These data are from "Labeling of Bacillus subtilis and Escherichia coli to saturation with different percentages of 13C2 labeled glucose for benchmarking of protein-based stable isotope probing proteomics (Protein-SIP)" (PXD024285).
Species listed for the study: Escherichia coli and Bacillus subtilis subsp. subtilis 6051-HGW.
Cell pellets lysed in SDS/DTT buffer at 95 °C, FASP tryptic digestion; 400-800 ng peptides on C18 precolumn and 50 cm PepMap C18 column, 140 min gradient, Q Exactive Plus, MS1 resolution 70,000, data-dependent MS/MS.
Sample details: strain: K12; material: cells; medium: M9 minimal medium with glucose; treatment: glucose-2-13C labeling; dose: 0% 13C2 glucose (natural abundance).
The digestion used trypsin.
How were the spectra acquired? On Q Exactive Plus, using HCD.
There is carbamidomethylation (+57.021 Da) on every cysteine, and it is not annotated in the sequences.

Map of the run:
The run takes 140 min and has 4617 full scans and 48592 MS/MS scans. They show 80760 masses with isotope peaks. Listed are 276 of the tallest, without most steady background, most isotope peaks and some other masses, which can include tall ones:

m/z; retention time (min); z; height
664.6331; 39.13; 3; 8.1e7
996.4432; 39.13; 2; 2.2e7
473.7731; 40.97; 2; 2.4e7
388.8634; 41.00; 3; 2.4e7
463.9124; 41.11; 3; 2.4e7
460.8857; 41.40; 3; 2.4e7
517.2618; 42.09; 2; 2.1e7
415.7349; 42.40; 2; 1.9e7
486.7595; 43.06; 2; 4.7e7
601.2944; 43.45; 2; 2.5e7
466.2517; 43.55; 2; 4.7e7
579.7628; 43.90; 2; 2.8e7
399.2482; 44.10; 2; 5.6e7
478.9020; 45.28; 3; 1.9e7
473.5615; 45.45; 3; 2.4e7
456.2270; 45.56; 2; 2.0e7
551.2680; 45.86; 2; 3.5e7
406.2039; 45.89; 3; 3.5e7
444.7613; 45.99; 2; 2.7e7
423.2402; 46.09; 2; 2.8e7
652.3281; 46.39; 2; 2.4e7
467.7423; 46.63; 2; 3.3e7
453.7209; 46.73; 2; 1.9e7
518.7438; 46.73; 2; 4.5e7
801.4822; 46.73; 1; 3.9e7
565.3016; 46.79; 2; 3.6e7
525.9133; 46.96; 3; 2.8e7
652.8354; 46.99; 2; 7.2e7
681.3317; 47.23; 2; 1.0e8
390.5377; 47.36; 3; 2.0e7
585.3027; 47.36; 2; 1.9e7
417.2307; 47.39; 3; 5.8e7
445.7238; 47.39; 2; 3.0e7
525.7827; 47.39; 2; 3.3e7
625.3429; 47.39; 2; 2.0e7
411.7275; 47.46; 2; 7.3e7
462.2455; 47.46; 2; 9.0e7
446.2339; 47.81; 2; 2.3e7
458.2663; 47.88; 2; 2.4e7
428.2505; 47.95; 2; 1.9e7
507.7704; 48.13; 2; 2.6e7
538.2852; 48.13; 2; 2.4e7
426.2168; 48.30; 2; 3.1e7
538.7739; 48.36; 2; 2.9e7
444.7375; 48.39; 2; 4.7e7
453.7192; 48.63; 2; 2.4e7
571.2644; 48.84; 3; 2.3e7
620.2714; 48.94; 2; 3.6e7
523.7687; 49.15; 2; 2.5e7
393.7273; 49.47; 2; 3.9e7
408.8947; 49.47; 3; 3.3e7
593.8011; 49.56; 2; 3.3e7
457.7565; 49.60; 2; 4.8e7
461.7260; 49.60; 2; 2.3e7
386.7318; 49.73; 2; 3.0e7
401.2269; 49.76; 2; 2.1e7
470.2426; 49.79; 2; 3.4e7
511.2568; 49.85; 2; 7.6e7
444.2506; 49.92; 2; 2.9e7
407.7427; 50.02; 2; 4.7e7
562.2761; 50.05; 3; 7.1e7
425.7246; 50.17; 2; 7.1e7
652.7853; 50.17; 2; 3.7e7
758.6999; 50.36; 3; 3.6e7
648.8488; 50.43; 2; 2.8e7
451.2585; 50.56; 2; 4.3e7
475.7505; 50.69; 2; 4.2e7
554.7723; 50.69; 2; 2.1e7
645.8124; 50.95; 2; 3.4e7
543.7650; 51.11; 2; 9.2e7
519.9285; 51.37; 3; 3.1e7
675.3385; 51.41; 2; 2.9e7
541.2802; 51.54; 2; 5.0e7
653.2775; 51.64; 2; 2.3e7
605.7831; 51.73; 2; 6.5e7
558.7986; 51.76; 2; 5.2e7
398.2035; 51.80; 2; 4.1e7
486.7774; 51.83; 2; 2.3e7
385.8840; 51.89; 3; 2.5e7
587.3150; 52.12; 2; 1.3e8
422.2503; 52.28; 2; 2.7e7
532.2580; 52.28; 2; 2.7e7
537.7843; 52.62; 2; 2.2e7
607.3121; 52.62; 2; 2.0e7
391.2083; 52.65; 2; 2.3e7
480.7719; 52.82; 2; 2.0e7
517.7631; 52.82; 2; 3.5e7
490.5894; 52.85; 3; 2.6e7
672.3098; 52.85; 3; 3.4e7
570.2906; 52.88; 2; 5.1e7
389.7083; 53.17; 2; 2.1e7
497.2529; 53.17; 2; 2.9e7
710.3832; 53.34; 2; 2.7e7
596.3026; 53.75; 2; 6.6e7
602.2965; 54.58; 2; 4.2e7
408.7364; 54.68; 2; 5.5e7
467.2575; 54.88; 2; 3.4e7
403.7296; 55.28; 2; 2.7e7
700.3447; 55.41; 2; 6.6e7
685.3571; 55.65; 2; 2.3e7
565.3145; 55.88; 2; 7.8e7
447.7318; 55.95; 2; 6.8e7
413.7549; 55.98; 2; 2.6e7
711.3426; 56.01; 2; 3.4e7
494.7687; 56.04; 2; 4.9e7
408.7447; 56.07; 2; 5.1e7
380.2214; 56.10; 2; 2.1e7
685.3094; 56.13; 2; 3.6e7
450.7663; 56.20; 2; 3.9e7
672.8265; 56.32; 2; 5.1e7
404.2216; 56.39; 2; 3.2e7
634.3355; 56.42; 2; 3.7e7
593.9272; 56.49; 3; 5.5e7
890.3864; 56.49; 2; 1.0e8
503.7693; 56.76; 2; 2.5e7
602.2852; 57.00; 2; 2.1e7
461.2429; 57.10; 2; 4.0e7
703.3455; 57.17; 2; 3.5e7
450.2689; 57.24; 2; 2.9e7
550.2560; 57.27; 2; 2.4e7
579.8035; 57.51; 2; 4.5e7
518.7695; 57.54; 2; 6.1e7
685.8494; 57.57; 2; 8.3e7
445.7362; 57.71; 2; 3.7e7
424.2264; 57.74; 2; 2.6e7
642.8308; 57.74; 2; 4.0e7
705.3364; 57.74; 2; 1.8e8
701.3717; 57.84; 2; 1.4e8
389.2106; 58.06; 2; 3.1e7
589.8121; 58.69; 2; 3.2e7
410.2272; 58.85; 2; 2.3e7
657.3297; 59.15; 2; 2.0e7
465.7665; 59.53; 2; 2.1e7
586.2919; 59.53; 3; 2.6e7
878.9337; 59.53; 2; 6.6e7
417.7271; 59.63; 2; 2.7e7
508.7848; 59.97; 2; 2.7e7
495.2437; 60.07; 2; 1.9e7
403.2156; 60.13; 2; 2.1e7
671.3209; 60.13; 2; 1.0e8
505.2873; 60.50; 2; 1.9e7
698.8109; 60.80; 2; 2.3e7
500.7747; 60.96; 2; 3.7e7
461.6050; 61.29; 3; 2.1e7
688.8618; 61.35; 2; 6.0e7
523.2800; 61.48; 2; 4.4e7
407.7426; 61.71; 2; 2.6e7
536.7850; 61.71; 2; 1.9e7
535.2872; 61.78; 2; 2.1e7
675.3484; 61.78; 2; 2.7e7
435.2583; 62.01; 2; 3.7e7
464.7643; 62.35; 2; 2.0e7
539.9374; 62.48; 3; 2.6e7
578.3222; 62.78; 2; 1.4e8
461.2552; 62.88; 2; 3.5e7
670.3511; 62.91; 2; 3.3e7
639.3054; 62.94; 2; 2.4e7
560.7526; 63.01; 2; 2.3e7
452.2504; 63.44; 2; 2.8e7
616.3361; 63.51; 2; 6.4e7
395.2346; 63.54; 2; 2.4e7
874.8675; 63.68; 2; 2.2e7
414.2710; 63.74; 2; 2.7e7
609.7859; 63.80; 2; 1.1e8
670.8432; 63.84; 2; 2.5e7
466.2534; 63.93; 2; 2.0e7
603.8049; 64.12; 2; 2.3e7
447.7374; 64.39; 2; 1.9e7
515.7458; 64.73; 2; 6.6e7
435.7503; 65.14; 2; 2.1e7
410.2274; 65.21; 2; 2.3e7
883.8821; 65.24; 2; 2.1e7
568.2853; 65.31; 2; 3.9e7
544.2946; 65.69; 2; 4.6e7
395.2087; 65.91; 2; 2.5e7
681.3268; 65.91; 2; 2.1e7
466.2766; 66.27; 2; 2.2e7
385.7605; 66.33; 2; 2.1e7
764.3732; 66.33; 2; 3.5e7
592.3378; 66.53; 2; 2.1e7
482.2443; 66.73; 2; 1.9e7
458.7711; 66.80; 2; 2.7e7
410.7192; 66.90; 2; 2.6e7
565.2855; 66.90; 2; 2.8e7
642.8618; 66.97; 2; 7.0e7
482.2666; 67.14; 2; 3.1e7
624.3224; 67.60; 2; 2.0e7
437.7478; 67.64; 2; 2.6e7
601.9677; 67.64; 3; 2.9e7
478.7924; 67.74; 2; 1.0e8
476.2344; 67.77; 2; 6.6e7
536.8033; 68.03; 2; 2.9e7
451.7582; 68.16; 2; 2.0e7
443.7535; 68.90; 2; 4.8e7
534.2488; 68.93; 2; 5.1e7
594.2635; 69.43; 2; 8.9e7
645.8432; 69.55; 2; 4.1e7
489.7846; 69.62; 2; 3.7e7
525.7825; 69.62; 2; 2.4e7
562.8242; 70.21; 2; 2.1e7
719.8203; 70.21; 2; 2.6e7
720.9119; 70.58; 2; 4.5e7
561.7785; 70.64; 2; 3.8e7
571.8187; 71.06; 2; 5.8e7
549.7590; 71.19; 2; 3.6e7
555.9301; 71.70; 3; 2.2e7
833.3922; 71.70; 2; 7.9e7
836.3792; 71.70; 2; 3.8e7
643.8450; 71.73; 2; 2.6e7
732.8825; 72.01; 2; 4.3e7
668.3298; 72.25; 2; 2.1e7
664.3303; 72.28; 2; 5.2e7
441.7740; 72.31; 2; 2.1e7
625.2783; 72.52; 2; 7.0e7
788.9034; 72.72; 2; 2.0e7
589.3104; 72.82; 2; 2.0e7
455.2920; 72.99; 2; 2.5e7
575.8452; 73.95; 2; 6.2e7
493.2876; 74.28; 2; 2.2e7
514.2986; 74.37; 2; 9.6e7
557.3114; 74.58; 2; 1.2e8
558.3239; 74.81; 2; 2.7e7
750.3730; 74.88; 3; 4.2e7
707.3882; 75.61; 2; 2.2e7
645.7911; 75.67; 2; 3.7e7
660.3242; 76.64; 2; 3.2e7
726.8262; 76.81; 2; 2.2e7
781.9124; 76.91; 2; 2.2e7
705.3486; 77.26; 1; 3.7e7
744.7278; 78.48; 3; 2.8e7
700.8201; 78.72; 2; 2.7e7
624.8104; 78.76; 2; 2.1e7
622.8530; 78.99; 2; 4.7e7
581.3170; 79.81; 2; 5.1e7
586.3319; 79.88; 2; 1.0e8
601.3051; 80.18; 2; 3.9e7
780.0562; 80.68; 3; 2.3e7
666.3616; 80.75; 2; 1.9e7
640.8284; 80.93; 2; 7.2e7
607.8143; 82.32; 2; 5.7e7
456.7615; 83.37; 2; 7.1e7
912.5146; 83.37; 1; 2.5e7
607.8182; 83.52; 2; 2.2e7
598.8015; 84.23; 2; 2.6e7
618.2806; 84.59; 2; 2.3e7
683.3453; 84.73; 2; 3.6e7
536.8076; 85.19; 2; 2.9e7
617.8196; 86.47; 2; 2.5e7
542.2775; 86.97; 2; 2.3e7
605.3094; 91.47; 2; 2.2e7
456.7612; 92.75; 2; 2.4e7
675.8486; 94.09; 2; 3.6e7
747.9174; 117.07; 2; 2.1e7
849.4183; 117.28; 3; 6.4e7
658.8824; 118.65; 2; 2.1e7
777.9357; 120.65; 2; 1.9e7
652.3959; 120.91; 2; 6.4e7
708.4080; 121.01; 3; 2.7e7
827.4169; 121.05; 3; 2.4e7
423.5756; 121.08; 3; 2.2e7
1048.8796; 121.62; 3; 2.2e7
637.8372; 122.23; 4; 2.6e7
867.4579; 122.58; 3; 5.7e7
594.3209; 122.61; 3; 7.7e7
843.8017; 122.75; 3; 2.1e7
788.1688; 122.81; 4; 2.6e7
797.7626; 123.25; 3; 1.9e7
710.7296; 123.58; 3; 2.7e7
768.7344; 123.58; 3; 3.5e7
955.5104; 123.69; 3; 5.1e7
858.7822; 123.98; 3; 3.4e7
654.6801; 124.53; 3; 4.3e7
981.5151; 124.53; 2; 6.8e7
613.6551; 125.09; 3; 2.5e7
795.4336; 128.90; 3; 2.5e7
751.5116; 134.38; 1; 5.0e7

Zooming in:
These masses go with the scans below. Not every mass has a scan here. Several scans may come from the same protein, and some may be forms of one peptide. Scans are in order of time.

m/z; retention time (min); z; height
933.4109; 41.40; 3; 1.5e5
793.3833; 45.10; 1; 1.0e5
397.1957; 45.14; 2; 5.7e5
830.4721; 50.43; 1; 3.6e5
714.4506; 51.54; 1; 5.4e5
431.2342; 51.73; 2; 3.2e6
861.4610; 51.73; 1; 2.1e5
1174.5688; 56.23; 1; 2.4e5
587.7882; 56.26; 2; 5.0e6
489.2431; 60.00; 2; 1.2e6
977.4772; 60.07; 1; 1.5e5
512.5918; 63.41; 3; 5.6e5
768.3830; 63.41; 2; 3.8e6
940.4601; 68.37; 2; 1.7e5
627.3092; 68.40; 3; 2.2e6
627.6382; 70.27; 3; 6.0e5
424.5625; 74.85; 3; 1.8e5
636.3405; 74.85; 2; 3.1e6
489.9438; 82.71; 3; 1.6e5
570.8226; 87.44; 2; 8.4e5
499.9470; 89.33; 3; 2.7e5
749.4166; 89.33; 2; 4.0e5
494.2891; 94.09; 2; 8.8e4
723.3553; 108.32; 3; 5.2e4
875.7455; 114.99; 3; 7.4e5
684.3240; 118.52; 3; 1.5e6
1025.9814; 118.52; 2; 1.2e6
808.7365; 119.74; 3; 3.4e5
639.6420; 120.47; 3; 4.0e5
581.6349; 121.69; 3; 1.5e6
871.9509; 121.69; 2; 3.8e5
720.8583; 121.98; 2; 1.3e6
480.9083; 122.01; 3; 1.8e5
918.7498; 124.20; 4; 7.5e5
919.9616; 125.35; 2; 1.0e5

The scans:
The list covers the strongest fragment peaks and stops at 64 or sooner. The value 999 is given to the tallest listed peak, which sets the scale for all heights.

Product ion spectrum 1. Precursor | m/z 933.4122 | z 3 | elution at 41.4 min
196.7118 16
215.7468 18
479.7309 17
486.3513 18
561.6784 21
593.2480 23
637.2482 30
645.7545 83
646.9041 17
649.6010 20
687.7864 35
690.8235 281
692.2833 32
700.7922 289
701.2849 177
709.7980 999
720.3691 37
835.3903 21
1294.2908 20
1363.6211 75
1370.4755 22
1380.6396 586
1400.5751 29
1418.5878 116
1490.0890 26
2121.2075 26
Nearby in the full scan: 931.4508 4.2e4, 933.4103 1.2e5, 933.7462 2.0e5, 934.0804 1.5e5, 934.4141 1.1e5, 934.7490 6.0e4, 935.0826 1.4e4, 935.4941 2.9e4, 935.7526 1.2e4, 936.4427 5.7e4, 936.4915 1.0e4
Identified fragments: none made
Sequence: unassigned

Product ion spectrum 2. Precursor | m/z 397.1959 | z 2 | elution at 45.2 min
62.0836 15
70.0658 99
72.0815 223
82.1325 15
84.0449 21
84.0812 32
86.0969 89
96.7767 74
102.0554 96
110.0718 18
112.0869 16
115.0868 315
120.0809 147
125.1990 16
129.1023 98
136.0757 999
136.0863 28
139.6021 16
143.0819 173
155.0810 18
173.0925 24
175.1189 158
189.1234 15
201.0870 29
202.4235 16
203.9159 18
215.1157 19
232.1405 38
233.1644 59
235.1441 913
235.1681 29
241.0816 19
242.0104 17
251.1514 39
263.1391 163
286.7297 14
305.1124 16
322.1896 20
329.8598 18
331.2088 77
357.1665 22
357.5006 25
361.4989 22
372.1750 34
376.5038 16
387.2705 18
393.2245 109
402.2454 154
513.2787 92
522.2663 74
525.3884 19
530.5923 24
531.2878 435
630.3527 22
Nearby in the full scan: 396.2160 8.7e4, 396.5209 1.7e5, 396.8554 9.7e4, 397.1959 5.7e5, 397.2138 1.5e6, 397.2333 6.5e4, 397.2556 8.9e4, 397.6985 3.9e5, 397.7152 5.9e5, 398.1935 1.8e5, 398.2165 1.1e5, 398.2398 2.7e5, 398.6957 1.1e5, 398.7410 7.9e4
Identified fragments: 84.0449 (Imm-E-H2O), 102.0554 (Imm-E), 112.0869 (Imm-R-NH3), 115.0868 (a(2)), 120.0809 (Imm-F), 143.0819 (b(2)), 175.1189 (y(1)), 322.1896 (y(2)), 393.2245 (y(3)), 522.2663 (y(4))
Sequence: AAEEAFR
Confidence in the match: firm, 98%
Other possibilities: none
From: Xaa-Pro dipeptidase (pepQ, P21165)
Further peaks fit a co-eluting peptide: YVEAVGR, charge 2, m/z 397.21; its peaks: 232.1405 (y(2)), 263.1391 (b(2)), 331.2088 (y(3)), 402.2454 (y(4)), 531.2878 (y(5)), 630.3527 (y(6))

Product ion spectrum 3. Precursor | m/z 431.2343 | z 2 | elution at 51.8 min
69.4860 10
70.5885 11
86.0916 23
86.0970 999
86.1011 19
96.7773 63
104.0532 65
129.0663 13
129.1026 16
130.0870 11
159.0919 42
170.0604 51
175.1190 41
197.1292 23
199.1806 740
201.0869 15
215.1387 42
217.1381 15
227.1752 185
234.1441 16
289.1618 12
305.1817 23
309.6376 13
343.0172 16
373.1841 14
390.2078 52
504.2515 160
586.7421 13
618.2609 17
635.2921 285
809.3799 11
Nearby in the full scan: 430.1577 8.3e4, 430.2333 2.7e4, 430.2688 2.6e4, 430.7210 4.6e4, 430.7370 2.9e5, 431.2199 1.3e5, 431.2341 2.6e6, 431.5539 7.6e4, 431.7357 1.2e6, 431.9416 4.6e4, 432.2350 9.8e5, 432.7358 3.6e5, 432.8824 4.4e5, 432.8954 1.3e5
Identified fragments: 86.0970 (Imm-L/I), 104.0532 (Imm-M), 175.1190 (y(1)), 199.1806 (a(2)), 227.1752 (b(2)), 289.1618 (y(2)), 309.6376 (y(5)-NH3++), 373.1841 (y(3)-NH3), 390.2078 (y(3)), 504.2515 (y(4)), 618.2609 (y(5)-NH3), 635.2921 (y(5))
Sequence: LIMNTNR
Confidence in the match: firm, 99%
Other possibilities: none
From: Purine nucleoside phosphoramidase (hinT, P0ACE8)

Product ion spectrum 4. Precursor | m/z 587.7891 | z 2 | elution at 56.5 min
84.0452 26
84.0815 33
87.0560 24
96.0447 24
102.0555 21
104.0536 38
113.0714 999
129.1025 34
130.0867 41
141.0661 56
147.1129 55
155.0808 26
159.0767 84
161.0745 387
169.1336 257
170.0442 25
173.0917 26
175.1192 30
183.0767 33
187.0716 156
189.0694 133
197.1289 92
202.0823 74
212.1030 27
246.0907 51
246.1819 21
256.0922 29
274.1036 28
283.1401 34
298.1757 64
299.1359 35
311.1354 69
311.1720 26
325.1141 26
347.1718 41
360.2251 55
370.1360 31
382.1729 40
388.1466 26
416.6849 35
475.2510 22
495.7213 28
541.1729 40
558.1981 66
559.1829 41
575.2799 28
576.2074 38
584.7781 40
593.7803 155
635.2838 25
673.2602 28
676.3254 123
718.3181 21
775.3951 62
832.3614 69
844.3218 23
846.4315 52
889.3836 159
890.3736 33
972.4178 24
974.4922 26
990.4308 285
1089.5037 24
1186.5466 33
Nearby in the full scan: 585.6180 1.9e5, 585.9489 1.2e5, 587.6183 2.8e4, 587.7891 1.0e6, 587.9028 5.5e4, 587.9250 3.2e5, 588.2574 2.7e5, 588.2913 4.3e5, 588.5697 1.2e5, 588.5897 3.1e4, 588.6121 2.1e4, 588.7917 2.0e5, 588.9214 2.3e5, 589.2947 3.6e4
Identified fragments: 84.0452 (Imm-E-H2O), 102.0555 (a(1)), 173.0917 (a(2)), 175.1192 (y(1)), 183.0767 (b(2)-H2O), 311.1354 (b(4)-H2O), 347.1718 (y(3)), 382.1729 (b(5)-H2O), 575.2799 (y(5)), 676.3254 (y(6)), 775.3951 (y(7)), 846.4315 (y(8)), 974.4922 (y(10))
Sequence: EAGAAVTLDGDR
Confidence in the match: good, 90%
Other possibilities: none
From: Hydroxycarboxylate dehydrogenase B (hcxB, P30178)

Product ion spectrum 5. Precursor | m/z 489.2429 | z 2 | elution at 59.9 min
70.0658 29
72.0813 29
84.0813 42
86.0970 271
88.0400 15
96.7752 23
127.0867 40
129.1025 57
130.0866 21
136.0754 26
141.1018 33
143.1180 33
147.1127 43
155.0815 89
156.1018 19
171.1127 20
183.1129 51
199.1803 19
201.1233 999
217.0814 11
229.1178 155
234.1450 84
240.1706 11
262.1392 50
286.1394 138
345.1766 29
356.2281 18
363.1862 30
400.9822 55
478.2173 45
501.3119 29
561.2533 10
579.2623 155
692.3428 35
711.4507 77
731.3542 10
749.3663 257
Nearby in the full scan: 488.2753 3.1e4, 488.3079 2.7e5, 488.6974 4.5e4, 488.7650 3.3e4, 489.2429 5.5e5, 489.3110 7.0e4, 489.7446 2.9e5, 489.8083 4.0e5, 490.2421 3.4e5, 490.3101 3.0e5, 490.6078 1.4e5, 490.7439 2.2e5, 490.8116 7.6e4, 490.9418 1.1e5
Identified fragments: 84.0813 (Imm-K-NH3), 86.0970 (Imm-L/I), 88.0400 (a(1)), 129.1025 (y(1)-H2O), 130.0866 (y(1)-NH3), 143.1180 (internal-LG-CO), 147.1127 (y(1)), 171.1127 (internal-LG), 201.1233 (a(2)), 217.0814 (internal-TD), 229.1178 (b(2)), 234.1450 (y(2)), 286.1394 (b(3)), 345.1766 (y(3)-H2O), 363.1862 (y(3)), 478.2173 (y(4)), 561.2533 (y(5)-H2O), 579.2623 (y(5)), 692.3428 (y(6)), 731.3542 (y(7)-H2O), 749.3663 (y(7))
Sequence: DLGLTDESK
Confidence in the match: firm, 99%
Other possibilities: none
From: Aspartate--tRNA ligase (aspS, P21889)

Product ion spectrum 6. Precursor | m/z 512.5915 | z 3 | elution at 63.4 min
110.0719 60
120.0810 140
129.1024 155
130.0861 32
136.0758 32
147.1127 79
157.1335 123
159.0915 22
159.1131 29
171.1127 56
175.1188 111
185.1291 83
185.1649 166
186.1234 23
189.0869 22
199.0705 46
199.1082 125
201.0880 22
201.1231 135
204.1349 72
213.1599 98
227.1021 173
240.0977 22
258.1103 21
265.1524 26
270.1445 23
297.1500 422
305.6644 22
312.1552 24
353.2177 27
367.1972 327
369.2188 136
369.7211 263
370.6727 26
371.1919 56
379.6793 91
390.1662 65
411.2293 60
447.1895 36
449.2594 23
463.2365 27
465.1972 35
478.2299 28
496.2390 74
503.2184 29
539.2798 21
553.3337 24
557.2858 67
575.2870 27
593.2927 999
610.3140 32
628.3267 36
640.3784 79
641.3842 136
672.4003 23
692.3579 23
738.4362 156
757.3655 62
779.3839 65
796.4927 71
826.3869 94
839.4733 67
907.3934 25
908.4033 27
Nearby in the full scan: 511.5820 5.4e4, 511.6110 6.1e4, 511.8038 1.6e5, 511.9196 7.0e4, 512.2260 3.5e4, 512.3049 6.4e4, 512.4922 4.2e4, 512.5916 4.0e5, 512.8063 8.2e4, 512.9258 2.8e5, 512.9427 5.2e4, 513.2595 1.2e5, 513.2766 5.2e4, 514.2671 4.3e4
Identified fragments: 129.1024 (y(1)-H2O), 130.0861 (y(1)-NH3), 136.0758 (Imm-Y), 147.1127 (y(1)), 185.1649 (a(2)), 186.1234 (y(2)-H2O), 199.1082 (internal-PE-CO), 201.0880 (internal-AE), 204.1349 (y(2)), 213.1599 (b(2)), 227.1021 (internal-PE), 240.0977 (internal-EQ-H2O), 258.1103 (internal-EQ), 297.1500 (y(5)++), 367.1972 (y(3)), 371.1919 (internal-LEQ), 390.1662 (internal-PEY), 447.1895 (internal-PEYG), 478.2299 (y(4)-H2O), 496.2390 (y(4)), 539.2798 (b(5)-H2O), 557.2858 (b(5)), 575.2870 (y(5)-H2O), 593.2927 (y(5)), 610.3140 (b(6)-H2O), 628.3267 (b(6)), 692.3579 (y(6)), 757.3655 (b(7)), 779.3839 (y(7)), 826.3869 (b(8)-H2O)
Sequence: VLEQSAESVPEYGK
Confidence in the match: firm, 99%
Other possibilities: none
From: PhoH-like protein (ybeZ, P0A9K5)

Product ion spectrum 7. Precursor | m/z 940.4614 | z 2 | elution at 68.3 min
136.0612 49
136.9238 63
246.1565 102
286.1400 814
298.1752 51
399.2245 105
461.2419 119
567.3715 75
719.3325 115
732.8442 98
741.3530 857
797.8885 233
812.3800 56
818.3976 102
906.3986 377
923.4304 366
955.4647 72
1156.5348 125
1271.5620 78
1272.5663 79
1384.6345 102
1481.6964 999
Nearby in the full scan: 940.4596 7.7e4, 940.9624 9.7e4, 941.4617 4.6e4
Identified fragments: 246.1565 (y(2)), 286.1400 (b(3)), 399.2245 (b(4)), 719.3325 (y(6)), 732.8442 (y(13)-NH3++), 741.3530 (y(13)++), 797.8885 (y(14)++), 818.3976 (y(7)), 955.4647 (y(8)), 1156.5348 (y(10)), 1271.5620 (y(11)), 1272.5663 (y(11) 13C), 1384.6345 (y(12)), 1481.6964 (y(13))
Sequence: ADVLPLDSNHVNTEEAR
Confidence in the match: firm, 99%
Other possibilities: none
From: Aspartate--tRNA ligase (aspS, P21889)

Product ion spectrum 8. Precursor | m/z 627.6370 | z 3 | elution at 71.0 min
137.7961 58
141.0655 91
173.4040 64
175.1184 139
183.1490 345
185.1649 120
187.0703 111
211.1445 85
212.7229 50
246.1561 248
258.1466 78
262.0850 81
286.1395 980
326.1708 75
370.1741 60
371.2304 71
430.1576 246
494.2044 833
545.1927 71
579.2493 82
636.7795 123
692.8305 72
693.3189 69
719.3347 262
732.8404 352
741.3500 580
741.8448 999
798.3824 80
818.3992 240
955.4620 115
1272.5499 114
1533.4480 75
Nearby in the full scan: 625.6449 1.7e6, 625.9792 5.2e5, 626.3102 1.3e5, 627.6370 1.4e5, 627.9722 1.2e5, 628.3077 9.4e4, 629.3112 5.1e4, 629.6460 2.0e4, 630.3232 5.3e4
Compared with scan 7, the neutral mass is about 0.98 Da heavier. Shared peaks include scan 7's b(3), y(2), y(6), y(7) and y(8). Shifted by that mass, divided by the ion's charge: scan 7's y(11) to 1272.5499, y(13)++ to 741.8448, y(14)++ to 798.3824.
Identified fragments: 175.1184 (y(1)), 183.1490 (internal-LP-CO), 187.0703 (b(2)), 211.1445 (internal-LP), 246.1561 (y(2)), 258.1466 (a(3)), 286.1395 (b(3)), 326.1708 (internal-PLD), 636.7795 (y(11)++), 693.3189 (y(12)++), 719.3347 (y(6)), 732.8404 (y(13)-H2O++), 741.8448 (y(13)++), 798.3824 (y(14)++), 818.3992 (y(7)), 955.4620 (y(8)), 1272.5499 (y(11))
Sequence: ADVLPLDSN(+0.98)HVNTEEAR
Confidence in the match: good, 95%
Other possibilities: none
From: Aspartate--tRNA ligase (aspS, P21889)

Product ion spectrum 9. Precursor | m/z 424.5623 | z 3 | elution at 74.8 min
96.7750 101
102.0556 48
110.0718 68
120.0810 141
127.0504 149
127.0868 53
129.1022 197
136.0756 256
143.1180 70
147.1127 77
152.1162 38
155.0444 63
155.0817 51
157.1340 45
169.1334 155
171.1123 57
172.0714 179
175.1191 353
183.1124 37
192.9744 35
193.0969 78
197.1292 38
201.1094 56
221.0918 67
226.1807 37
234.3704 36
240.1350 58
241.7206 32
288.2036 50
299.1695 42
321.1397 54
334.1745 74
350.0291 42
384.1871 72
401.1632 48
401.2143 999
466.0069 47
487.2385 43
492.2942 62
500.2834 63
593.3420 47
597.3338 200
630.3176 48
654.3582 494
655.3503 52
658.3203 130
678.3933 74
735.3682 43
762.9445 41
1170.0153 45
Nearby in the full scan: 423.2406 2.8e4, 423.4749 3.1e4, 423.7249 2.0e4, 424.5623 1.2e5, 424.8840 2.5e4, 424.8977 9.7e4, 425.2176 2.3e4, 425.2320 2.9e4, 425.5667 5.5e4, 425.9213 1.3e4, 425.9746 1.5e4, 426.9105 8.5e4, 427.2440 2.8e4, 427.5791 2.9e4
Identified fragments: 102.0556 (Imm-E), 127.0868 (internal-GP-CO), 136.0756 (Imm-Y), 143.1180 (internal-IG-CO), 155.0444 (b(2)-NH3), 155.0817 (internal-GP), 169.1334 (internal-PV-CO), 171.1123 (internal-IG), 172.0714 (b(2)), 175.1191 (y(1)), 193.0969 (internal-GY-CO), 197.1292 (internal-PV), 201.1094 (y(3)++), 221.0918 (internal-GY), 299.1695 (y(5)++), 334.1745 (internal-IGY), 384.1871 (y(3)-NH3), 401.2143 (y(3)), 500.2834 (y(4)), 597.3338 (y(5)), 654.3582 (y(6)), 658.3203 (b(7)-NH3)
Sequence: GNIGYIGPVPER
Confidence in the match: firm, 99%
Other possibilities: none
From: Xaa-Pro dipeptidase (pepQ, P21165)

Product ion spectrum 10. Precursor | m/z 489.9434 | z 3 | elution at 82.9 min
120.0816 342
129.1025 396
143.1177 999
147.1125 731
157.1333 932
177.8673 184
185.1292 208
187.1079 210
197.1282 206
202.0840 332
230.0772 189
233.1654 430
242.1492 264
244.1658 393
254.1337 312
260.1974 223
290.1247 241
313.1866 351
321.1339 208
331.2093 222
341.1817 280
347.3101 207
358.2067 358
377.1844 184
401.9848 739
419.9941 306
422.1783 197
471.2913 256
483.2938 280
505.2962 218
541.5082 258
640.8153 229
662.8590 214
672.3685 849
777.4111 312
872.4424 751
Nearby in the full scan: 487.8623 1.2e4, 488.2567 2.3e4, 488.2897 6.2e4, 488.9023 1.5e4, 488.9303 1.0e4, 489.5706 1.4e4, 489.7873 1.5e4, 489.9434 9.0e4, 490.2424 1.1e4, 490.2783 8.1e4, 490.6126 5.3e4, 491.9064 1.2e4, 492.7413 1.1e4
Identified fragments: 129.1025 (y(1)-H2O), 147.1125 (y(1)), 157.1333 (a(2)), 185.1292 (b(2)), 202.0840 (internal-SN), 242.1492 (internal-LQ), 244.1658 (y(2)), 313.1866 (b(3)), 341.1817 (y(3)-NH3), 358.2067 (y(3)), 471.2913 (y(4)), 483.2938 (b(5)), 672.3685 (y(6)), 872.4424 (y(8))
Sequence: ALQLGIEASNINPK
Confidence in the match: firm, 99%
Other possibilities: none
From: Xaa-Pro dipeptidase (pepQ, P21165)

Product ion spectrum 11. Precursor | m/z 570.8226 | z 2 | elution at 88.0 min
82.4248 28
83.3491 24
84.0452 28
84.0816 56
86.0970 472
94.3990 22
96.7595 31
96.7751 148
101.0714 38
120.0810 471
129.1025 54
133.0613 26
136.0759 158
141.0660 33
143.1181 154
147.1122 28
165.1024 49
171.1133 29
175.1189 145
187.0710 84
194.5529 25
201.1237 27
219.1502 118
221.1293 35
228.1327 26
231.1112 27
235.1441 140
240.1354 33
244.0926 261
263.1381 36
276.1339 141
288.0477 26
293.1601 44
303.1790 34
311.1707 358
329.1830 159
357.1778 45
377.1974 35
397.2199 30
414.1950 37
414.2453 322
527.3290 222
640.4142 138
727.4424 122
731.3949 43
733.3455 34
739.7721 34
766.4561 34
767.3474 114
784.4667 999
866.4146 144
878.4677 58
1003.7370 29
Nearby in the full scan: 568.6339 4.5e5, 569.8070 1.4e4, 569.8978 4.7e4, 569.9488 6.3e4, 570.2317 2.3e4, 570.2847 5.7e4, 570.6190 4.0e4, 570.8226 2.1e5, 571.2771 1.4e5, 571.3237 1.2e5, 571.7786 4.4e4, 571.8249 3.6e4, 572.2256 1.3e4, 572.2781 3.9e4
Identified fragments: 86.0970 (Imm-L/I), 143.1181 (internal-GI-CO), 171.1133 (internal-GI), 175.1189 (y(1)), 187.0710 (b(2)), 201.1237 (internal-SL), 228.1327 (internal-GIG), 240.1354 (internal-PAA), 244.0926 (b(3)), 329.1830 (a(4)), 357.1778 (b(4)), 397.2199 (y(4)-NH3), 414.1950 (b(5)), 414.2453 (y(4)), 527.3290 (y(5)), 640.4142 (y(6)), 727.4424 (y(7)), 766.4561 (y(8)-H2O), 784.4667 (y(8))
Sequence: ADGIGSLLPAAR
Confidence in the match: firm, 99%
Other possibilities: none
From: Xaa-Pro dipeptidase (pepQ, P21165)

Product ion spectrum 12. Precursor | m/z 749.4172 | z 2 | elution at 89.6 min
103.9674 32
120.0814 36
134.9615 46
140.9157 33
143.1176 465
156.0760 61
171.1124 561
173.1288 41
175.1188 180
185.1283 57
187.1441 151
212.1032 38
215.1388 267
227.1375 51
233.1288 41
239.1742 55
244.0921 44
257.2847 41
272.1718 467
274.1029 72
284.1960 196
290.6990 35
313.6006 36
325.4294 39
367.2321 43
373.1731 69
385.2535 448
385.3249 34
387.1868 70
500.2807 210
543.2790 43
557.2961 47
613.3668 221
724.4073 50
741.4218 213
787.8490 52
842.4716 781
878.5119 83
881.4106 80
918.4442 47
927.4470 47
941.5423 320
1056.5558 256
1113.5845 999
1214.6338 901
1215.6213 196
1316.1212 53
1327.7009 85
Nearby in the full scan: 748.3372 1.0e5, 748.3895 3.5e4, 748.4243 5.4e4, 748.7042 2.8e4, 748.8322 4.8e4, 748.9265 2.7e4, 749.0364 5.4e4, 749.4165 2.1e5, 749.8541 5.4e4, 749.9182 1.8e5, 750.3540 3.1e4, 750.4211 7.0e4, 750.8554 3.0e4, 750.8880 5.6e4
Identified fragments: 143.1176 (a(2)), 171.1124 (b(2)), 175.1188 (y(1)), 187.1441 (internal-IT-CO), 215.1388 (internal-IT), 272.1718 (y(2)), 274.1029 (internal-TGD), 284.1960 (b(3)), 367.2321 (b(4)-H2O), 373.1731 (internal-TGDV), 385.2535 (y(3)), 387.1868 (internal-ITGD), 500.2807 (y(4)), 557.2961 (b(6)), 613.3668 (y(5)), 724.4073 (y(6)-NH3), 741.4218 (y(6)), 842.4716 (y(7)), 941.5423 (y(8)), 1056.5558 (y(9)), 1113.5845 (b(11)), 1214.6338 (y(11)), 1327.7009 (y(12))
Sequence: AVITGDVTQIDLPR
Confidence in the match: firm, 99%
Other possibilities: none
From: PhoH-like protein (ybeZ, P0A9K5)

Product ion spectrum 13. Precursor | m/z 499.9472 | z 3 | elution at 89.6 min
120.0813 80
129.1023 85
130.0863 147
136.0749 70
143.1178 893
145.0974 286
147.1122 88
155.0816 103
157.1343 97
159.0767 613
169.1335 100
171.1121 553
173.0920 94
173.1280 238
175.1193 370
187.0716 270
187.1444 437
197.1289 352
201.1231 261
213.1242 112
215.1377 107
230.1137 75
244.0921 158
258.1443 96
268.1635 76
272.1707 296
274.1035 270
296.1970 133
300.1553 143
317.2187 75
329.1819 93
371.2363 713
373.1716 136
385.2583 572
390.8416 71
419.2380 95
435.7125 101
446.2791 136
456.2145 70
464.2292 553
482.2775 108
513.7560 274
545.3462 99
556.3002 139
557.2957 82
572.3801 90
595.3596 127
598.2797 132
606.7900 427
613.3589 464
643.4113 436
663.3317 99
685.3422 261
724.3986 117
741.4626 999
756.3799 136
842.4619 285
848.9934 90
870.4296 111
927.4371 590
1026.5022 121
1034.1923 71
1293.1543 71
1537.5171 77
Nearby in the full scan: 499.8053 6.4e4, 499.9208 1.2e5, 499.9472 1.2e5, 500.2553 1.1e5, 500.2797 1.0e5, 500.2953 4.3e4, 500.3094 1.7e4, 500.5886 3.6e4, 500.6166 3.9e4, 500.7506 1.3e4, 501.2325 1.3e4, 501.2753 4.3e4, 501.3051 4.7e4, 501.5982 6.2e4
The same neutral mass as scan 12, at another charge and at about the same time. Shared peaks include that scan's b(2), b(6), y(1), y(2), y(3), y(5) and y(7).
Identified fragments: 143.1178 (a(2)), 171.1121 (b(2)), 175.1193 (y(1)), 272.1707 (y(2)), 274.1035 (internal-TGD), 329.1819 (internal-VTQ), 373.1716 (internal-TGDV), 385.2583 (y(3)), 482.2775 (y(4)-H2O), 557.2957 (b(6)), 595.3596 (y(5)-H2O), 613.3589 (y(5)), 724.3986 (y(6)-NH3), 842.4619 (y(7))
Sequence: AVITGDVTQIDLPR
Confidence in the match: firm, 99%
Other possibilities: none
From: PhoH-like protein (ybeZ, P0A9K5)
Further peaks fit a co-eluting peptide: ATLGEVGNAEHMLR, charge 3, m/z 499.92; its peaks: 173.0920 (b(2)), 556.3002 (y(4)), 685.3422 (y(5)), 756.3799 (y(6)), 927.4371 (y(8))

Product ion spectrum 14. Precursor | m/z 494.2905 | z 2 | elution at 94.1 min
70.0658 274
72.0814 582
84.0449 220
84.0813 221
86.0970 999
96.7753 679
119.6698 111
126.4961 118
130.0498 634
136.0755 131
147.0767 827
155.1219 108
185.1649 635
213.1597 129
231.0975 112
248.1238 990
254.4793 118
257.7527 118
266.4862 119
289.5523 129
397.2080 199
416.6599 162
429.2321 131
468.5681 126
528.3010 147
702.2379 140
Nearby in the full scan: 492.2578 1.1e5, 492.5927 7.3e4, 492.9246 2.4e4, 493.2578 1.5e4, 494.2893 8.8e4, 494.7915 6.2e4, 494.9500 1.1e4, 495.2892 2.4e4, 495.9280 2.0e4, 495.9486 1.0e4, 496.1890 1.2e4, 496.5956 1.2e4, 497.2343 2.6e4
Identified fragments: 72.0814 (Imm-V), 84.0449 (Imm-Q-NH3), 86.0970 (Imm-L/I), 130.0498 (y(1)-NH3), 147.0767 (y(1)), 185.1649 (a(2)), 213.1597 (b(2)), 231.0975 (y(2)-NH3), 248.1238 (y(2)), 397.2080 (b(4)-H2O), 429.2321 (internal-DSIL), 528.3010 (b(5))
Sequence: LVDSILVTQ
Confidence in the match: firm, 99%
Other possibilities: none
From: D-allose-binding periplasmic protein (alsB, P39265)

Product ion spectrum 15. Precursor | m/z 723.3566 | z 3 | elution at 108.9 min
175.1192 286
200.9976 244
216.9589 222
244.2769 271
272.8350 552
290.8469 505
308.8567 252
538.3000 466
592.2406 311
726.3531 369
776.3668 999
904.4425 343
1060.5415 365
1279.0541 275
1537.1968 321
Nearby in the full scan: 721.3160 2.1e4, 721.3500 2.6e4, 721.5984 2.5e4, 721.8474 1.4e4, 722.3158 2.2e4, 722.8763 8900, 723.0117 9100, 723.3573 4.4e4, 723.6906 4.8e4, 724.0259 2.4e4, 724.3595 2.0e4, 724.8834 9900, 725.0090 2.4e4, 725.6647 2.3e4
Identified fragments: 175.1192 (y(1)), 538.3000 (b(5)), 592.2406 (y(5)), 776.3668 (y(7)), 904.4425 (y(8)), 1060.5415 (b(11)-H2O)
Sequence: (-17.03)-QKQGIPLDAGSWQAICDAAR
Confidence in the match: good, 90%
Other possibilities: none
From: Hydroxycarboxylate dehydrogenase B (hcxB, P30178)

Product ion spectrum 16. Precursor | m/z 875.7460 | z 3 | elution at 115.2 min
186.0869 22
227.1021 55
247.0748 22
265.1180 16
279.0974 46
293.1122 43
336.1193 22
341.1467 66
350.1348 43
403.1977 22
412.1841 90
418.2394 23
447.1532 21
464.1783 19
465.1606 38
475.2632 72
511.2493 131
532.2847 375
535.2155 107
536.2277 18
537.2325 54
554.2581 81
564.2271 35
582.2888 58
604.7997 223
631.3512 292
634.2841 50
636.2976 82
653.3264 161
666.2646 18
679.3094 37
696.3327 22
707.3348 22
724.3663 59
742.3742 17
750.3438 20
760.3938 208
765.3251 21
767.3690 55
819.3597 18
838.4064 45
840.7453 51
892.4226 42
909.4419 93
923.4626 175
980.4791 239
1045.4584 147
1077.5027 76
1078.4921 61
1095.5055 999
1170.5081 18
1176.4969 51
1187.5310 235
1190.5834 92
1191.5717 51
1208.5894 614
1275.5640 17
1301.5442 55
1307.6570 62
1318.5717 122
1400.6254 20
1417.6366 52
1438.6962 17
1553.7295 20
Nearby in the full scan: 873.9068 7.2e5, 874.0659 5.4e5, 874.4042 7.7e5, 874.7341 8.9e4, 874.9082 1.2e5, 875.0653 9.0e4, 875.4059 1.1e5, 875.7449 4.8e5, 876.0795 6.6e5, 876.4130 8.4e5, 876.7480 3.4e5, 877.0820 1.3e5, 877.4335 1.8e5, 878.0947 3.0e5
Identified fragments: 186.0869 (internal-NA), 227.1021 (internal-PE), 247.0748 (internal-DM), 265.1180 (internal-YE-CO), 279.0974 (internal-YD), 293.1122 (internal-YE), 336.1193 (internal-N(+0.98)GY), 341.1467 (internal-PEN), 350.1348 (internal-AYD), 412.1841 (internal-APEN), 418.2394 (y(4)), 464.1783 (internal-NAYD), 465.1606 (internal-N(+0.98)GYE), 475.2632 (y(5)), 511.2493 (internal-PENAV), 532.2847 (y(6)), 537.2325 (b(6)-NH3), 554.2581 (b(6)), 582.2888 (internal-PENAVA), 604.7997 (y(12)++), 631.3512 (y(7)), 636.2976 (b(7)-NH3), 653.3264 (b(7)), 707.3348 (b(8)-NH3), 724.3663 (b(8)), 742.3742 (y(8)-H2O), 760.3938 (y(8)), 838.4064 (b(9)), 892.4226 (b(10)-NH3), 909.4419 (b(10)), 923.4626 (y(9)), 980.4791 (y(10)), 1077.5027 (y(11)-H2O), 1078.4921 (y(11)-NH3), 1095.5055 (y(11)), 1170.5081 (b(12)-NH3), 1187.5310 (b(12)), 1190.5834 (y(12)-H2O), 1191.5717 (y(12)-NH3), 1208.5894 (y(12)), 1301.5442 (b(13)-NH3), 1307.6570 (y(13)), 1318.5717 (b(13)), 1400.6254 (b(14)-NH3), 1417.6366 (b(14)), 1438.6962 (y(14)), 1553.7295 (y(15))
Sequence: AAPENAVANAYDMVIN(+0.98)GYEVGGGSVR
Confidence in the match: firm, 99%
Other possibilities: none
From: Aspartate--tRNA ligase (aspS, P21889)

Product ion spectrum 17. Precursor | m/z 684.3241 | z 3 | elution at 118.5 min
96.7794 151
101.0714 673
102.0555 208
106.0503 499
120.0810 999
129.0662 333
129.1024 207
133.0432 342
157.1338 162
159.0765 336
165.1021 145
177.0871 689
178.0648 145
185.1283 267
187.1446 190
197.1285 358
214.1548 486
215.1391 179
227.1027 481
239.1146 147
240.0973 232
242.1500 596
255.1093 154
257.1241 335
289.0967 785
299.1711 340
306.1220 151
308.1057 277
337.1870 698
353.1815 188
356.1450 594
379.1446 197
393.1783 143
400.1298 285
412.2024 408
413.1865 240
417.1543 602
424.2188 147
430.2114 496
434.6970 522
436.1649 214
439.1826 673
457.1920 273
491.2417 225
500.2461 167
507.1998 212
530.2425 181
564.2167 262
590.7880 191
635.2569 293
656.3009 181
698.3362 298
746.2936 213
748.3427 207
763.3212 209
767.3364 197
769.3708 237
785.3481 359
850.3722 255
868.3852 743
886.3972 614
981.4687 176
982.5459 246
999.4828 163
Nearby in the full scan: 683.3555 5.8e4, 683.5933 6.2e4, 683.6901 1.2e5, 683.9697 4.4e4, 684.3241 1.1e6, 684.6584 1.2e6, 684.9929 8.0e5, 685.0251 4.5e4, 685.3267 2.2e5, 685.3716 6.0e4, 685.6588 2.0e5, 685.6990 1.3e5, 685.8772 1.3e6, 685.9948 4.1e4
Identified fragments: 101.0714 (a(1)), 102.0555 (Imm-E), 106.0503 (y(1)), 120.0810 (Imm-F), 133.0432 (Imm-C(cam)), 159.0765 (y(2)-H2O), 177.0871 (y(2)), 214.1548 (a(2)), 242.1500 (b(2)), 299.1711 (b(3)), 356.1450 (internal-PEE), 379.1446 (internal-AFC), 412.2024 (b(4)-H2O), 413.1865 (b(4)-NH3), 417.1543 (internal-CQQ), 430.2114 (b(4)), 436.1649 (internal-FCQ), 457.1920 (internal-PEET), 507.1998 (internal-QAFC), 530.2425 (internal-CQQL), 656.3009 (b(6)), 698.3362 (internal-PEETLQ), 767.3364 (b(7)-H2O), 785.3481 (b(7)), 868.3852 (b(8)-H2O), 886.3972 (b(8)), 981.4687 (b(9)-H2O), 999.4828 (b(9))
Sequence: QIGMPEETLQAFCQQLAS
Confidence in the match: firm, 99%
Other possibilities: none
From: Hydroxycarboxylate dehydrogenase B (hcxB, P30178)

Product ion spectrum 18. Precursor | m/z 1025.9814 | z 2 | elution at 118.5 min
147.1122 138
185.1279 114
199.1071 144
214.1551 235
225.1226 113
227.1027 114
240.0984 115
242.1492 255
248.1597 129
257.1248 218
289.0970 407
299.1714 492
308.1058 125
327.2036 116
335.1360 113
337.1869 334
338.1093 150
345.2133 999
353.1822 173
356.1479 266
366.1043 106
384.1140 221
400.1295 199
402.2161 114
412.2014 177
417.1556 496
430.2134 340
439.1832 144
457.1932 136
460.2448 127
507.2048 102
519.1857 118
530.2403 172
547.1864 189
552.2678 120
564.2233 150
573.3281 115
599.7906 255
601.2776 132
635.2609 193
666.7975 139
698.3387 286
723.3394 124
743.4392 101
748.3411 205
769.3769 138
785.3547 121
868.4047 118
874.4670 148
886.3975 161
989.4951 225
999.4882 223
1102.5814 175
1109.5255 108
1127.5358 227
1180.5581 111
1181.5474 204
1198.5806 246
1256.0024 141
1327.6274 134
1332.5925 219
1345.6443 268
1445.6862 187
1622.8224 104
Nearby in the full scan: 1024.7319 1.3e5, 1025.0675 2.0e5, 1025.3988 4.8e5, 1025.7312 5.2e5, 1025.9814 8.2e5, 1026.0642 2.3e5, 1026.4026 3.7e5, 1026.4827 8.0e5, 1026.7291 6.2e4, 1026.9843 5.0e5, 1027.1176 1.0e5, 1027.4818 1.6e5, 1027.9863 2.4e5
The same neutral mass as scan 17, at another charge and at about the same time. Recurring here: that scan's b(2), b(3), b(4), b(7), b(8) and b(9).
Identified fragments: 214.1551 (a(2)), 225.1226 (b(2)-NH3), 242.1492 (b(2)), 299.1714 (b(3)), 356.1479 (internal-PEE), 402.2161 (a(4)), 412.2014 (b(4)-H2O), 417.1556 (internal-CQQ), 430.2134 (b(4)), 457.1932 (internal-PEET), 507.2048 (internal-QAFC), 530.2403 (internal-CQQL), 564.2233 (internal-FCQQ), 698.3387 (internal-PEETLQ), 785.3547 (b(7)), 886.3975 (b(8)), 999.4882 (b(9)), 1109.5255 (b(10)-H2O), 1127.5358 (b(10)), 1180.5581 (b(11)-H2O), 1181.5474 (b(11)-NH3), 1198.5806 (b(11)), 1327.6274 (b(12)-H2O), 1345.6443 (b(12))
Sequence: QIGMPEETLQAFCQQLAS
Confidence in the match: firm, 99%
Other possibilities: none
From: Hydroxycarboxylate dehydrogenase B (hcxB, P30178)

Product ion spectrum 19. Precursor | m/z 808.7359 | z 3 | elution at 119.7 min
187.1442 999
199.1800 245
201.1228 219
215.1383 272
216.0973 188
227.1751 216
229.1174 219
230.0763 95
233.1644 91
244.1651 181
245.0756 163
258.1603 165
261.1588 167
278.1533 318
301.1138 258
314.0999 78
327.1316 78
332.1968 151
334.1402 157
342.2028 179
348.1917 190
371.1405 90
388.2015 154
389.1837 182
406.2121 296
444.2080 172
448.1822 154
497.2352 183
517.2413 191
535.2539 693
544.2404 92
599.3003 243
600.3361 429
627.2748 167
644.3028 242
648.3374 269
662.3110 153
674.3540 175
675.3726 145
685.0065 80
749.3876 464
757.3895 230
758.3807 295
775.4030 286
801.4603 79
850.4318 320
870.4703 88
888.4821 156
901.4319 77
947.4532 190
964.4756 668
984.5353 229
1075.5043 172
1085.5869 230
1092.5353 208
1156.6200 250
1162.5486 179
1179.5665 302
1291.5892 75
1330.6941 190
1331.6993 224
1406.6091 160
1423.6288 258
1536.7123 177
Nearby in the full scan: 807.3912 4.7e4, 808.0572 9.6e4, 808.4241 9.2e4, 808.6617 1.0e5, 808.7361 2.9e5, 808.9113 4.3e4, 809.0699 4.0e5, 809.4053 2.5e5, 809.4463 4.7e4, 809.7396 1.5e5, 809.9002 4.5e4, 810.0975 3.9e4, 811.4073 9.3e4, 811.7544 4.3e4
Identified fragments: 187.1442 (a(2)), 199.1800 (internal-II-CO), 201.1228 (internal-LD-CO), 215.1383 (b(2)), 216.0973 (internal-SQ), 227.1751 (internal-II), 229.1174 (internal-LD), 230.0763 (internal-ND), 233.1644 (internal-FI-CO), 245.0756 (internal-DE), 261.1588 (internal-FI), 278.1533 (y(2)), 301.1138 (internal-NDA), 332.1968 (internal-AFI), 334.1402 (internal-DAF), 342.2028 (internal-ILD), 388.2015 (y(3)-H2O), 389.1837 (y(3)-NH3), 406.2121 (y(3)), 444.2080 (b(4)), 448.1822 (internal-NDAF), 497.2352 (b(5)-H2O), 517.2413 (y(4)-H2O), 535.2539 (y(4)), 644.3028 (b(6)-H2O), 648.3374 (y(5)), 662.3110 (b(6)), 749.3876 (y(6)), 757.3895 (b(7)-H2O), 775.4030 (b(7)), 850.4318 (y(7)), 870.4703 (b(8)-H2O), 888.4821 (b(8)), 947.4532 (y(8)-NH3), 964.4756 (y(8)), 984.5353 (b(9)-NH3), 1075.5043 (y(9)-NH3), 1092.5353 (y(9)), 1162.5486 (y(10)-NH3), 1179.5665 (y(10)), 1291.5892 (y(11)-NH3), 1406.6091 (y(12)-NH3), 1423.6288 (y(12)), 1536.7123 (y(13))
Sequence: TLNDAFIILDESQNTTIEQMK
Confidence in the match: firm, 99%
Other possibilities: none
From: PhoH-like protein (ybeZ, P0A9K5)

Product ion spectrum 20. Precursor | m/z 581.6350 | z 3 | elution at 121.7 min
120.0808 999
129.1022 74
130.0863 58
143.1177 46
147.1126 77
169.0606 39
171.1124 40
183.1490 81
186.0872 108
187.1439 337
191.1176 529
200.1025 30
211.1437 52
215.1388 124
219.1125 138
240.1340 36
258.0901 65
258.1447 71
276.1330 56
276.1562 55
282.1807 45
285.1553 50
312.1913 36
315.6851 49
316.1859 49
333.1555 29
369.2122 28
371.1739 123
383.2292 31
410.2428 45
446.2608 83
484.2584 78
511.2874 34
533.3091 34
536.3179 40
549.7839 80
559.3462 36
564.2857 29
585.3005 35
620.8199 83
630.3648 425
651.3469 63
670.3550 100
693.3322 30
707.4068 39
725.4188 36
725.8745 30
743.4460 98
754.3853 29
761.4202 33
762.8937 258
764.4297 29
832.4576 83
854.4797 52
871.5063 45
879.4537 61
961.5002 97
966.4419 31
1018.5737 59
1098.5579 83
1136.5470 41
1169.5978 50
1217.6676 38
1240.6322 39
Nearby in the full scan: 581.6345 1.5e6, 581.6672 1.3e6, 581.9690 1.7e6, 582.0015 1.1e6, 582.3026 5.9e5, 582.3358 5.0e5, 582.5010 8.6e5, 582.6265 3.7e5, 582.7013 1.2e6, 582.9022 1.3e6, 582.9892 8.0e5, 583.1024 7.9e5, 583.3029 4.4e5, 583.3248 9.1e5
Identified fragments: 120.0808 (Imm-F), 129.1022 (y(1)-H2O), 130.0863 (y(1)-NH3), 143.1177 (internal-VA-CO), 147.1126 (y(1)), 171.1124 (internal-VA), 186.0872 (internal-GQ), 191.1176 (a(2)), 219.1125 (b(2)), 258.1447 (y(2)-H2O), 276.1330 (b(3)), 276.1562 (y(2)), 285.1553 (internal-GQV), 333.1555 (internal-FGQ), 446.2608 (y(4)), 549.7839 (y(10)++), 559.3462 (y(5)), 585.3005 (y(11)++), 620.8199 (y(12)++), 670.3550 (y(13)++), 754.3853 (y(15)-NH3++), 761.4202 (y(7)), 762.8937 (y(15)++), 832.4576 (y(8)), 961.5002 (y(9)), 1098.5579 (y(10)), 1169.5978 (y(11)), 1240.6322 (y(12))
Sequence: AFGQVAAHEAMALGIEK
Confidence in the match: firm, 99%
Other possibilities: none
From: Hydroxycarboxylate dehydrogenase B (hcxB, P30178)
Further peaks fit a co-eluting peptide: TITPIAQFQIPCLIK, charge 3, m/z 581.67; its peaks: 215.1388 (b(2)), 316.1859 (b(3)), 533.3091 (y(4)), 630.3648 (y(5)), 725.4188 (b(7)), 743.4460 (y(6)), 871.5063 (y(7)), 1018.5737 (y(8)), 1217.6676 (y(10))

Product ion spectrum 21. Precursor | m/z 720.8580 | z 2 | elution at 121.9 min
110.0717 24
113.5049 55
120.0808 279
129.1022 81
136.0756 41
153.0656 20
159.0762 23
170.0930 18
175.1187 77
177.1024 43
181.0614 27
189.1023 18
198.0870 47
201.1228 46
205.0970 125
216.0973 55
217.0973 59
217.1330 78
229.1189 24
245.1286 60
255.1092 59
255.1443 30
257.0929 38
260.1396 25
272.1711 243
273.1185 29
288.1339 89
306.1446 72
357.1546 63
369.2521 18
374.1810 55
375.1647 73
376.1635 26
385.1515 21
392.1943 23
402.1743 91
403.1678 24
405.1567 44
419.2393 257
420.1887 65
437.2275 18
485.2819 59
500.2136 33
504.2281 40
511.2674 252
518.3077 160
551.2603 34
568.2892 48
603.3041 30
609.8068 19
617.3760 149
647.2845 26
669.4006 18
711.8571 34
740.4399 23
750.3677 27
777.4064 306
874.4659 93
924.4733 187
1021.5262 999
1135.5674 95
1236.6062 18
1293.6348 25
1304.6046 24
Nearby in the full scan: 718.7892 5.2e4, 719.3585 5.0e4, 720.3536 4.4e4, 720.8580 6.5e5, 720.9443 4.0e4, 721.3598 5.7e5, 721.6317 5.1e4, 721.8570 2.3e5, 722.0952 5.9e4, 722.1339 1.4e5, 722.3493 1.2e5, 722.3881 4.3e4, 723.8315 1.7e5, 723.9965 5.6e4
Identified fragments: 120.0808 (Imm-F), 159.0762 (internal-GT), 175.1187 (y(1)), 177.1024 (a(2)), 198.0870 (internal-TN-H2O), 205.0970 (b(2)), 216.0973 (internal-TN), 217.1330 (internal-PF-CO), 245.1286 (internal-PF), 255.1092 (internal-GTN-H2O), 255.1443 (y(2)-NH3), 272.1711 (y(2)), 273.1185 (internal-GTN), 288.1339 (b(3)-H2O), 306.1446 (b(3)), 392.1943 (a(4)), 402.1743 (b(4)-H2O), 405.1567 (internal-PFC), 419.2393 (y(3)), 420.1887 (b(4)), 500.2136 (b(5)-NH3), 504.2281 (internal-PFCV), 511.2674 (y(8)++), 518.3077 (y(4)), 568.2892 (y(9)++), 609.8068 (y(10)-H2O++), 617.3760 (y(5)), 647.2845 (b(6)-NH3), 711.8571 (parent-H2O++), 750.3677 (internal-PFCVVF), 777.4064 (y(6)), 924.4733 (y(7)), 1021.5262 (y(8)), 1135.5674 (y(9)), 1236.6062 (y(10)), 1293.6348 (y(11))
Sequence: FGTNPFCVVFPR
Confidence in the match: firm, 99%
Other possibilities: none
From: Hydroxycarboxylate dehydrogenase B (hcxB, P30178)

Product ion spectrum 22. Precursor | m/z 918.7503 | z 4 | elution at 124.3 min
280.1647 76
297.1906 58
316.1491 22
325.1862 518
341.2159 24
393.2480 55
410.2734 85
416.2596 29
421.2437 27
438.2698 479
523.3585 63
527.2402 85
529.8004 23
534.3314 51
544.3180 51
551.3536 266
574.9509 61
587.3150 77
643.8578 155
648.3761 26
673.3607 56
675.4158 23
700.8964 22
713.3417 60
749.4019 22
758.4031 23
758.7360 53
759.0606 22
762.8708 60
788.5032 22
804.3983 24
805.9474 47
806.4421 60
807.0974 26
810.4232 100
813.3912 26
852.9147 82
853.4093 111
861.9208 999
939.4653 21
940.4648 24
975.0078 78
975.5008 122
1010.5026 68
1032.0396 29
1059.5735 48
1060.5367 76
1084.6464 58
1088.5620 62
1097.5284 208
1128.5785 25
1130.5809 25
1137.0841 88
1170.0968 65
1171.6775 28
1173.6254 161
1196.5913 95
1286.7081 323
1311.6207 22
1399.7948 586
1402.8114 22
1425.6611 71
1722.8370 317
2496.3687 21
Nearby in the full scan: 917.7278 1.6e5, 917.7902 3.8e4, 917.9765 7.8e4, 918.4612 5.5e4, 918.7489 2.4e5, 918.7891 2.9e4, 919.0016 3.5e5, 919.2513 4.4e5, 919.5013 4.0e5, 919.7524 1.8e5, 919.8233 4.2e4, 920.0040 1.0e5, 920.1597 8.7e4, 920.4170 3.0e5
Identified fragments: 316.1491 (b(3)), 325.1862 (internal-IPN), 341.2159 (internal-NIL), 416.2596 (y(4)), 438.2698 (internal-IIPN), 544.3180 (y(5)), 551.3536 (internal-PNILI), 574.9509 (y(16)+++), 587.3150 (b(11)++), 643.8578 (b(12)++), 673.3607 (y(6)), 675.4158 (internal-PTHILI), 713.3417 (y(13)++), 758.4031 (y(21)+++), 758.7360 (y(21)+++ 13C), 762.8708 (y(14)++), 804.3983 (y(15)-H2O++), 805.9474 (b(15)++), 806.4421 (b(15)++ 13C), 810.4232 (y(7)), 813.3912 (y(15)++), 852.9147 (y(16)-H2O++), 853.4093 (y(16)-NH3++), 861.9208 (y(16)++), 939.4653 (y(8)), 940.4648 (y(8) 13C), 975.0078 (y(18)++), 975.5008 (y(18)++ 13C), 1010.5026 (y(9)), 1060.5367 (b(10)), 1088.5620 (y(20)++), 1097.5284 (y(10)), 1128.5785 (y(21)-NH3++), 1137.0841 (y(21)++), 1173.6254 (b(11)), 1196.5913 (y(11)), 1286.7081 (b(12)), 1311.6207 (y(12)), 1399.7948 (b(13)), 1425.6611 (y(13)), 1722.8370 (y(16))
Sequence: DISPQAPTHILIIPNILIPTVNDVSAEHEQALGR
Confidence in the match: firm, 99%
Other possibilities: none
From: Purine nucleoside phosphoramidase (hinT, P0ACE8)

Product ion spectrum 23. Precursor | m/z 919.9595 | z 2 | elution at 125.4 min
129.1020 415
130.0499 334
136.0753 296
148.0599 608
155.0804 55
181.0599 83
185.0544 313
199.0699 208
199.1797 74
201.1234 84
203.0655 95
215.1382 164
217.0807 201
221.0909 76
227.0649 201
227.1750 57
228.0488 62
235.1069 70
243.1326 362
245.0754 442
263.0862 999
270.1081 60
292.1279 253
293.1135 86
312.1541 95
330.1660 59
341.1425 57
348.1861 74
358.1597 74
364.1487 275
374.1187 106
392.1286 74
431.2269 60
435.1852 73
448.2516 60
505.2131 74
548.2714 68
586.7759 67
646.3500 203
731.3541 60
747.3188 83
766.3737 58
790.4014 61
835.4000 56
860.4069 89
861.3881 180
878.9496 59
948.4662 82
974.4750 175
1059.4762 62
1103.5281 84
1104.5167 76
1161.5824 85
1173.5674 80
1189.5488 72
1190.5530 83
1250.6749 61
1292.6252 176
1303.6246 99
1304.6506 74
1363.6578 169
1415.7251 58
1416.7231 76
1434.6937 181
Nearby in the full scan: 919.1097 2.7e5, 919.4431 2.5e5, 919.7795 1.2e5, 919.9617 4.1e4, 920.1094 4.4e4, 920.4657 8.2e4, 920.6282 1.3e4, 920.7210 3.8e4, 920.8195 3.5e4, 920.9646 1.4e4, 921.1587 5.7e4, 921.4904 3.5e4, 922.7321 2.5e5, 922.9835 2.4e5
Identified fragments: 129.1020 (y(1)-H2O), 136.0753 (Imm-Y), 221.0909 (b(2)), 292.1279 (b(3)), 348.1861 (y(4)), 646.3500 (y(8)), 1161.5824 (y(12)), 1292.6252 (y(13)), 1363.6578 (y(14)), 1434.6937 (y(15))
Sequence: GYALAAMCEILGGALSGGK
Confidence in the match: good, 90%
Other possibilities: none
From: Hydroxycarboxylate dehydrogenase B (hcxB, P30178)
Further peaks fit a co-eluting peptide: IKASDESELESLLDATAYEALLEDE, charge 3, m/z 918.78; its peaks: 148.0599 (y(1)), 263.0862 (y(2)), 392.1286 (y(3)), 505.2131 (y(4)), 731.3541 (b(7)), 1189.5488 (b(11)), 1415.7251 (b(13))

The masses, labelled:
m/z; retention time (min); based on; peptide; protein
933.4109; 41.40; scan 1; unknown; -
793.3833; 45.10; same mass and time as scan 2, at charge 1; AAEEAFR; pepQ
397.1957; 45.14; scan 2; AAEEAFR; pepQ
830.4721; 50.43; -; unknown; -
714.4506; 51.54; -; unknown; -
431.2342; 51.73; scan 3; LIMNTNR; hinT
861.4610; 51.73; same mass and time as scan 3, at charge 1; LIMNTNR; hinT
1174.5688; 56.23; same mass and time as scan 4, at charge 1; EAGAAVTLDGDR; hcxB
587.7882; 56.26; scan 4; EAGAAVTLDGDR; hcxB
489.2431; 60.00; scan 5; DLGLTDESK; aspS
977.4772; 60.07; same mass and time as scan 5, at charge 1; DLGLTDESK; aspS
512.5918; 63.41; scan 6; VLEQSAESVPEYGK; ybeZ
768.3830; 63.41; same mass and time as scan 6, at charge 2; VLEQSAESVPEYGK; ybeZ
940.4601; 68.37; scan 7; ADVLPLDSNHVNTEEAR; aspS
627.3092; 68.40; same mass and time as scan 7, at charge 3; ADVLPLDSNHVNTEEAR; aspS
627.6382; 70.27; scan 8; ADVLPLDSN(+0.98)HVNTEEAR; aspS
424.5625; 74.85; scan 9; GNIGYIGPVPER; pepQ
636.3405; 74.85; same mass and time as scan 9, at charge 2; GNIGYIGPVPER; pepQ
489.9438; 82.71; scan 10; ALQLGIEASNINPK; pepQ
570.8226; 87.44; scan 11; ADGIGSLLPAAR; pepQ
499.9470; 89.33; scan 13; AVITGDVTQIDLPR; ybeZ
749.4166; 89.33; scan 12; AVITGDVTQIDLPR; ybeZ
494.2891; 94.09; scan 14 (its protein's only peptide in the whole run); LVDSILVTQ; alsB (rests on one peptide)
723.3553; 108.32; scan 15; (-17.03)-QKQGIPLDAGSWQAICDAAR; hcxB
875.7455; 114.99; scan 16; AAPENAVANAYDMVIN(+0.98)GYEVGGGSVR; aspS
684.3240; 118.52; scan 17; QIGMPEETLQAFCQQLAS; hcxB
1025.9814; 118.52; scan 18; QIGMPEETLQAFCQQLAS; hcxB
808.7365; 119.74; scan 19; TLNDAFIILDESQNTTIEQMK; ybeZ
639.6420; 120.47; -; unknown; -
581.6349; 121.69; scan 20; AFGQVAAHEAMALGIEK; hcxB
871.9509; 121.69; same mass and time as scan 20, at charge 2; AFGQVAAHEAMALGIEK; hcxB
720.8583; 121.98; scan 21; FGTNPFCVVFPR; hcxB
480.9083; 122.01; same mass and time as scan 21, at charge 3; FGTNPFCVVFPR; hcxB
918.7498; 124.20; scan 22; DISPQAPTHILIIPNILIPTVNDVSAEHEQALGR; hinT
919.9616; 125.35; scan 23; GYALAAMCEILGGALSGGK; hcxB

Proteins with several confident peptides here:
- Scans 2, 9, 10 and 11: 4 peptides of Xaa-Pro dipeptidase (pepQ, P21165). These scans cover residues 112-149 and 183-189 of its 443 residues.
- Scans 3 and 22: 2 peptides of Purine nucleoside phosphoramidase (hinT, P0ACE8). These scans cover residues 31-64 and 85-91 of its 119 residues.
- Scans 4, 15, 17, 18, 20, 21 and 23: 6 peptides of Hydroxycarboxylate dehydrogenase B (hcxB, P30178). These scans cover residues 76-104, 160-171, 236-254 and 324-361 of its 361 residues.
- Scans 5, 7, 8 and 16: 3 peptides of Aspartate--tRNA ligase (aspS, P21889). These scans cover residues 105-121, 416-424 and 464-489 of its 590 residues.
- Scans 6, 12, 13 and 19: 3 peptides of PhoH-like protein (ybeZ, P0A9K5). These scans cover residues 94-107, 233-253 and 265-278 of its 346 residues.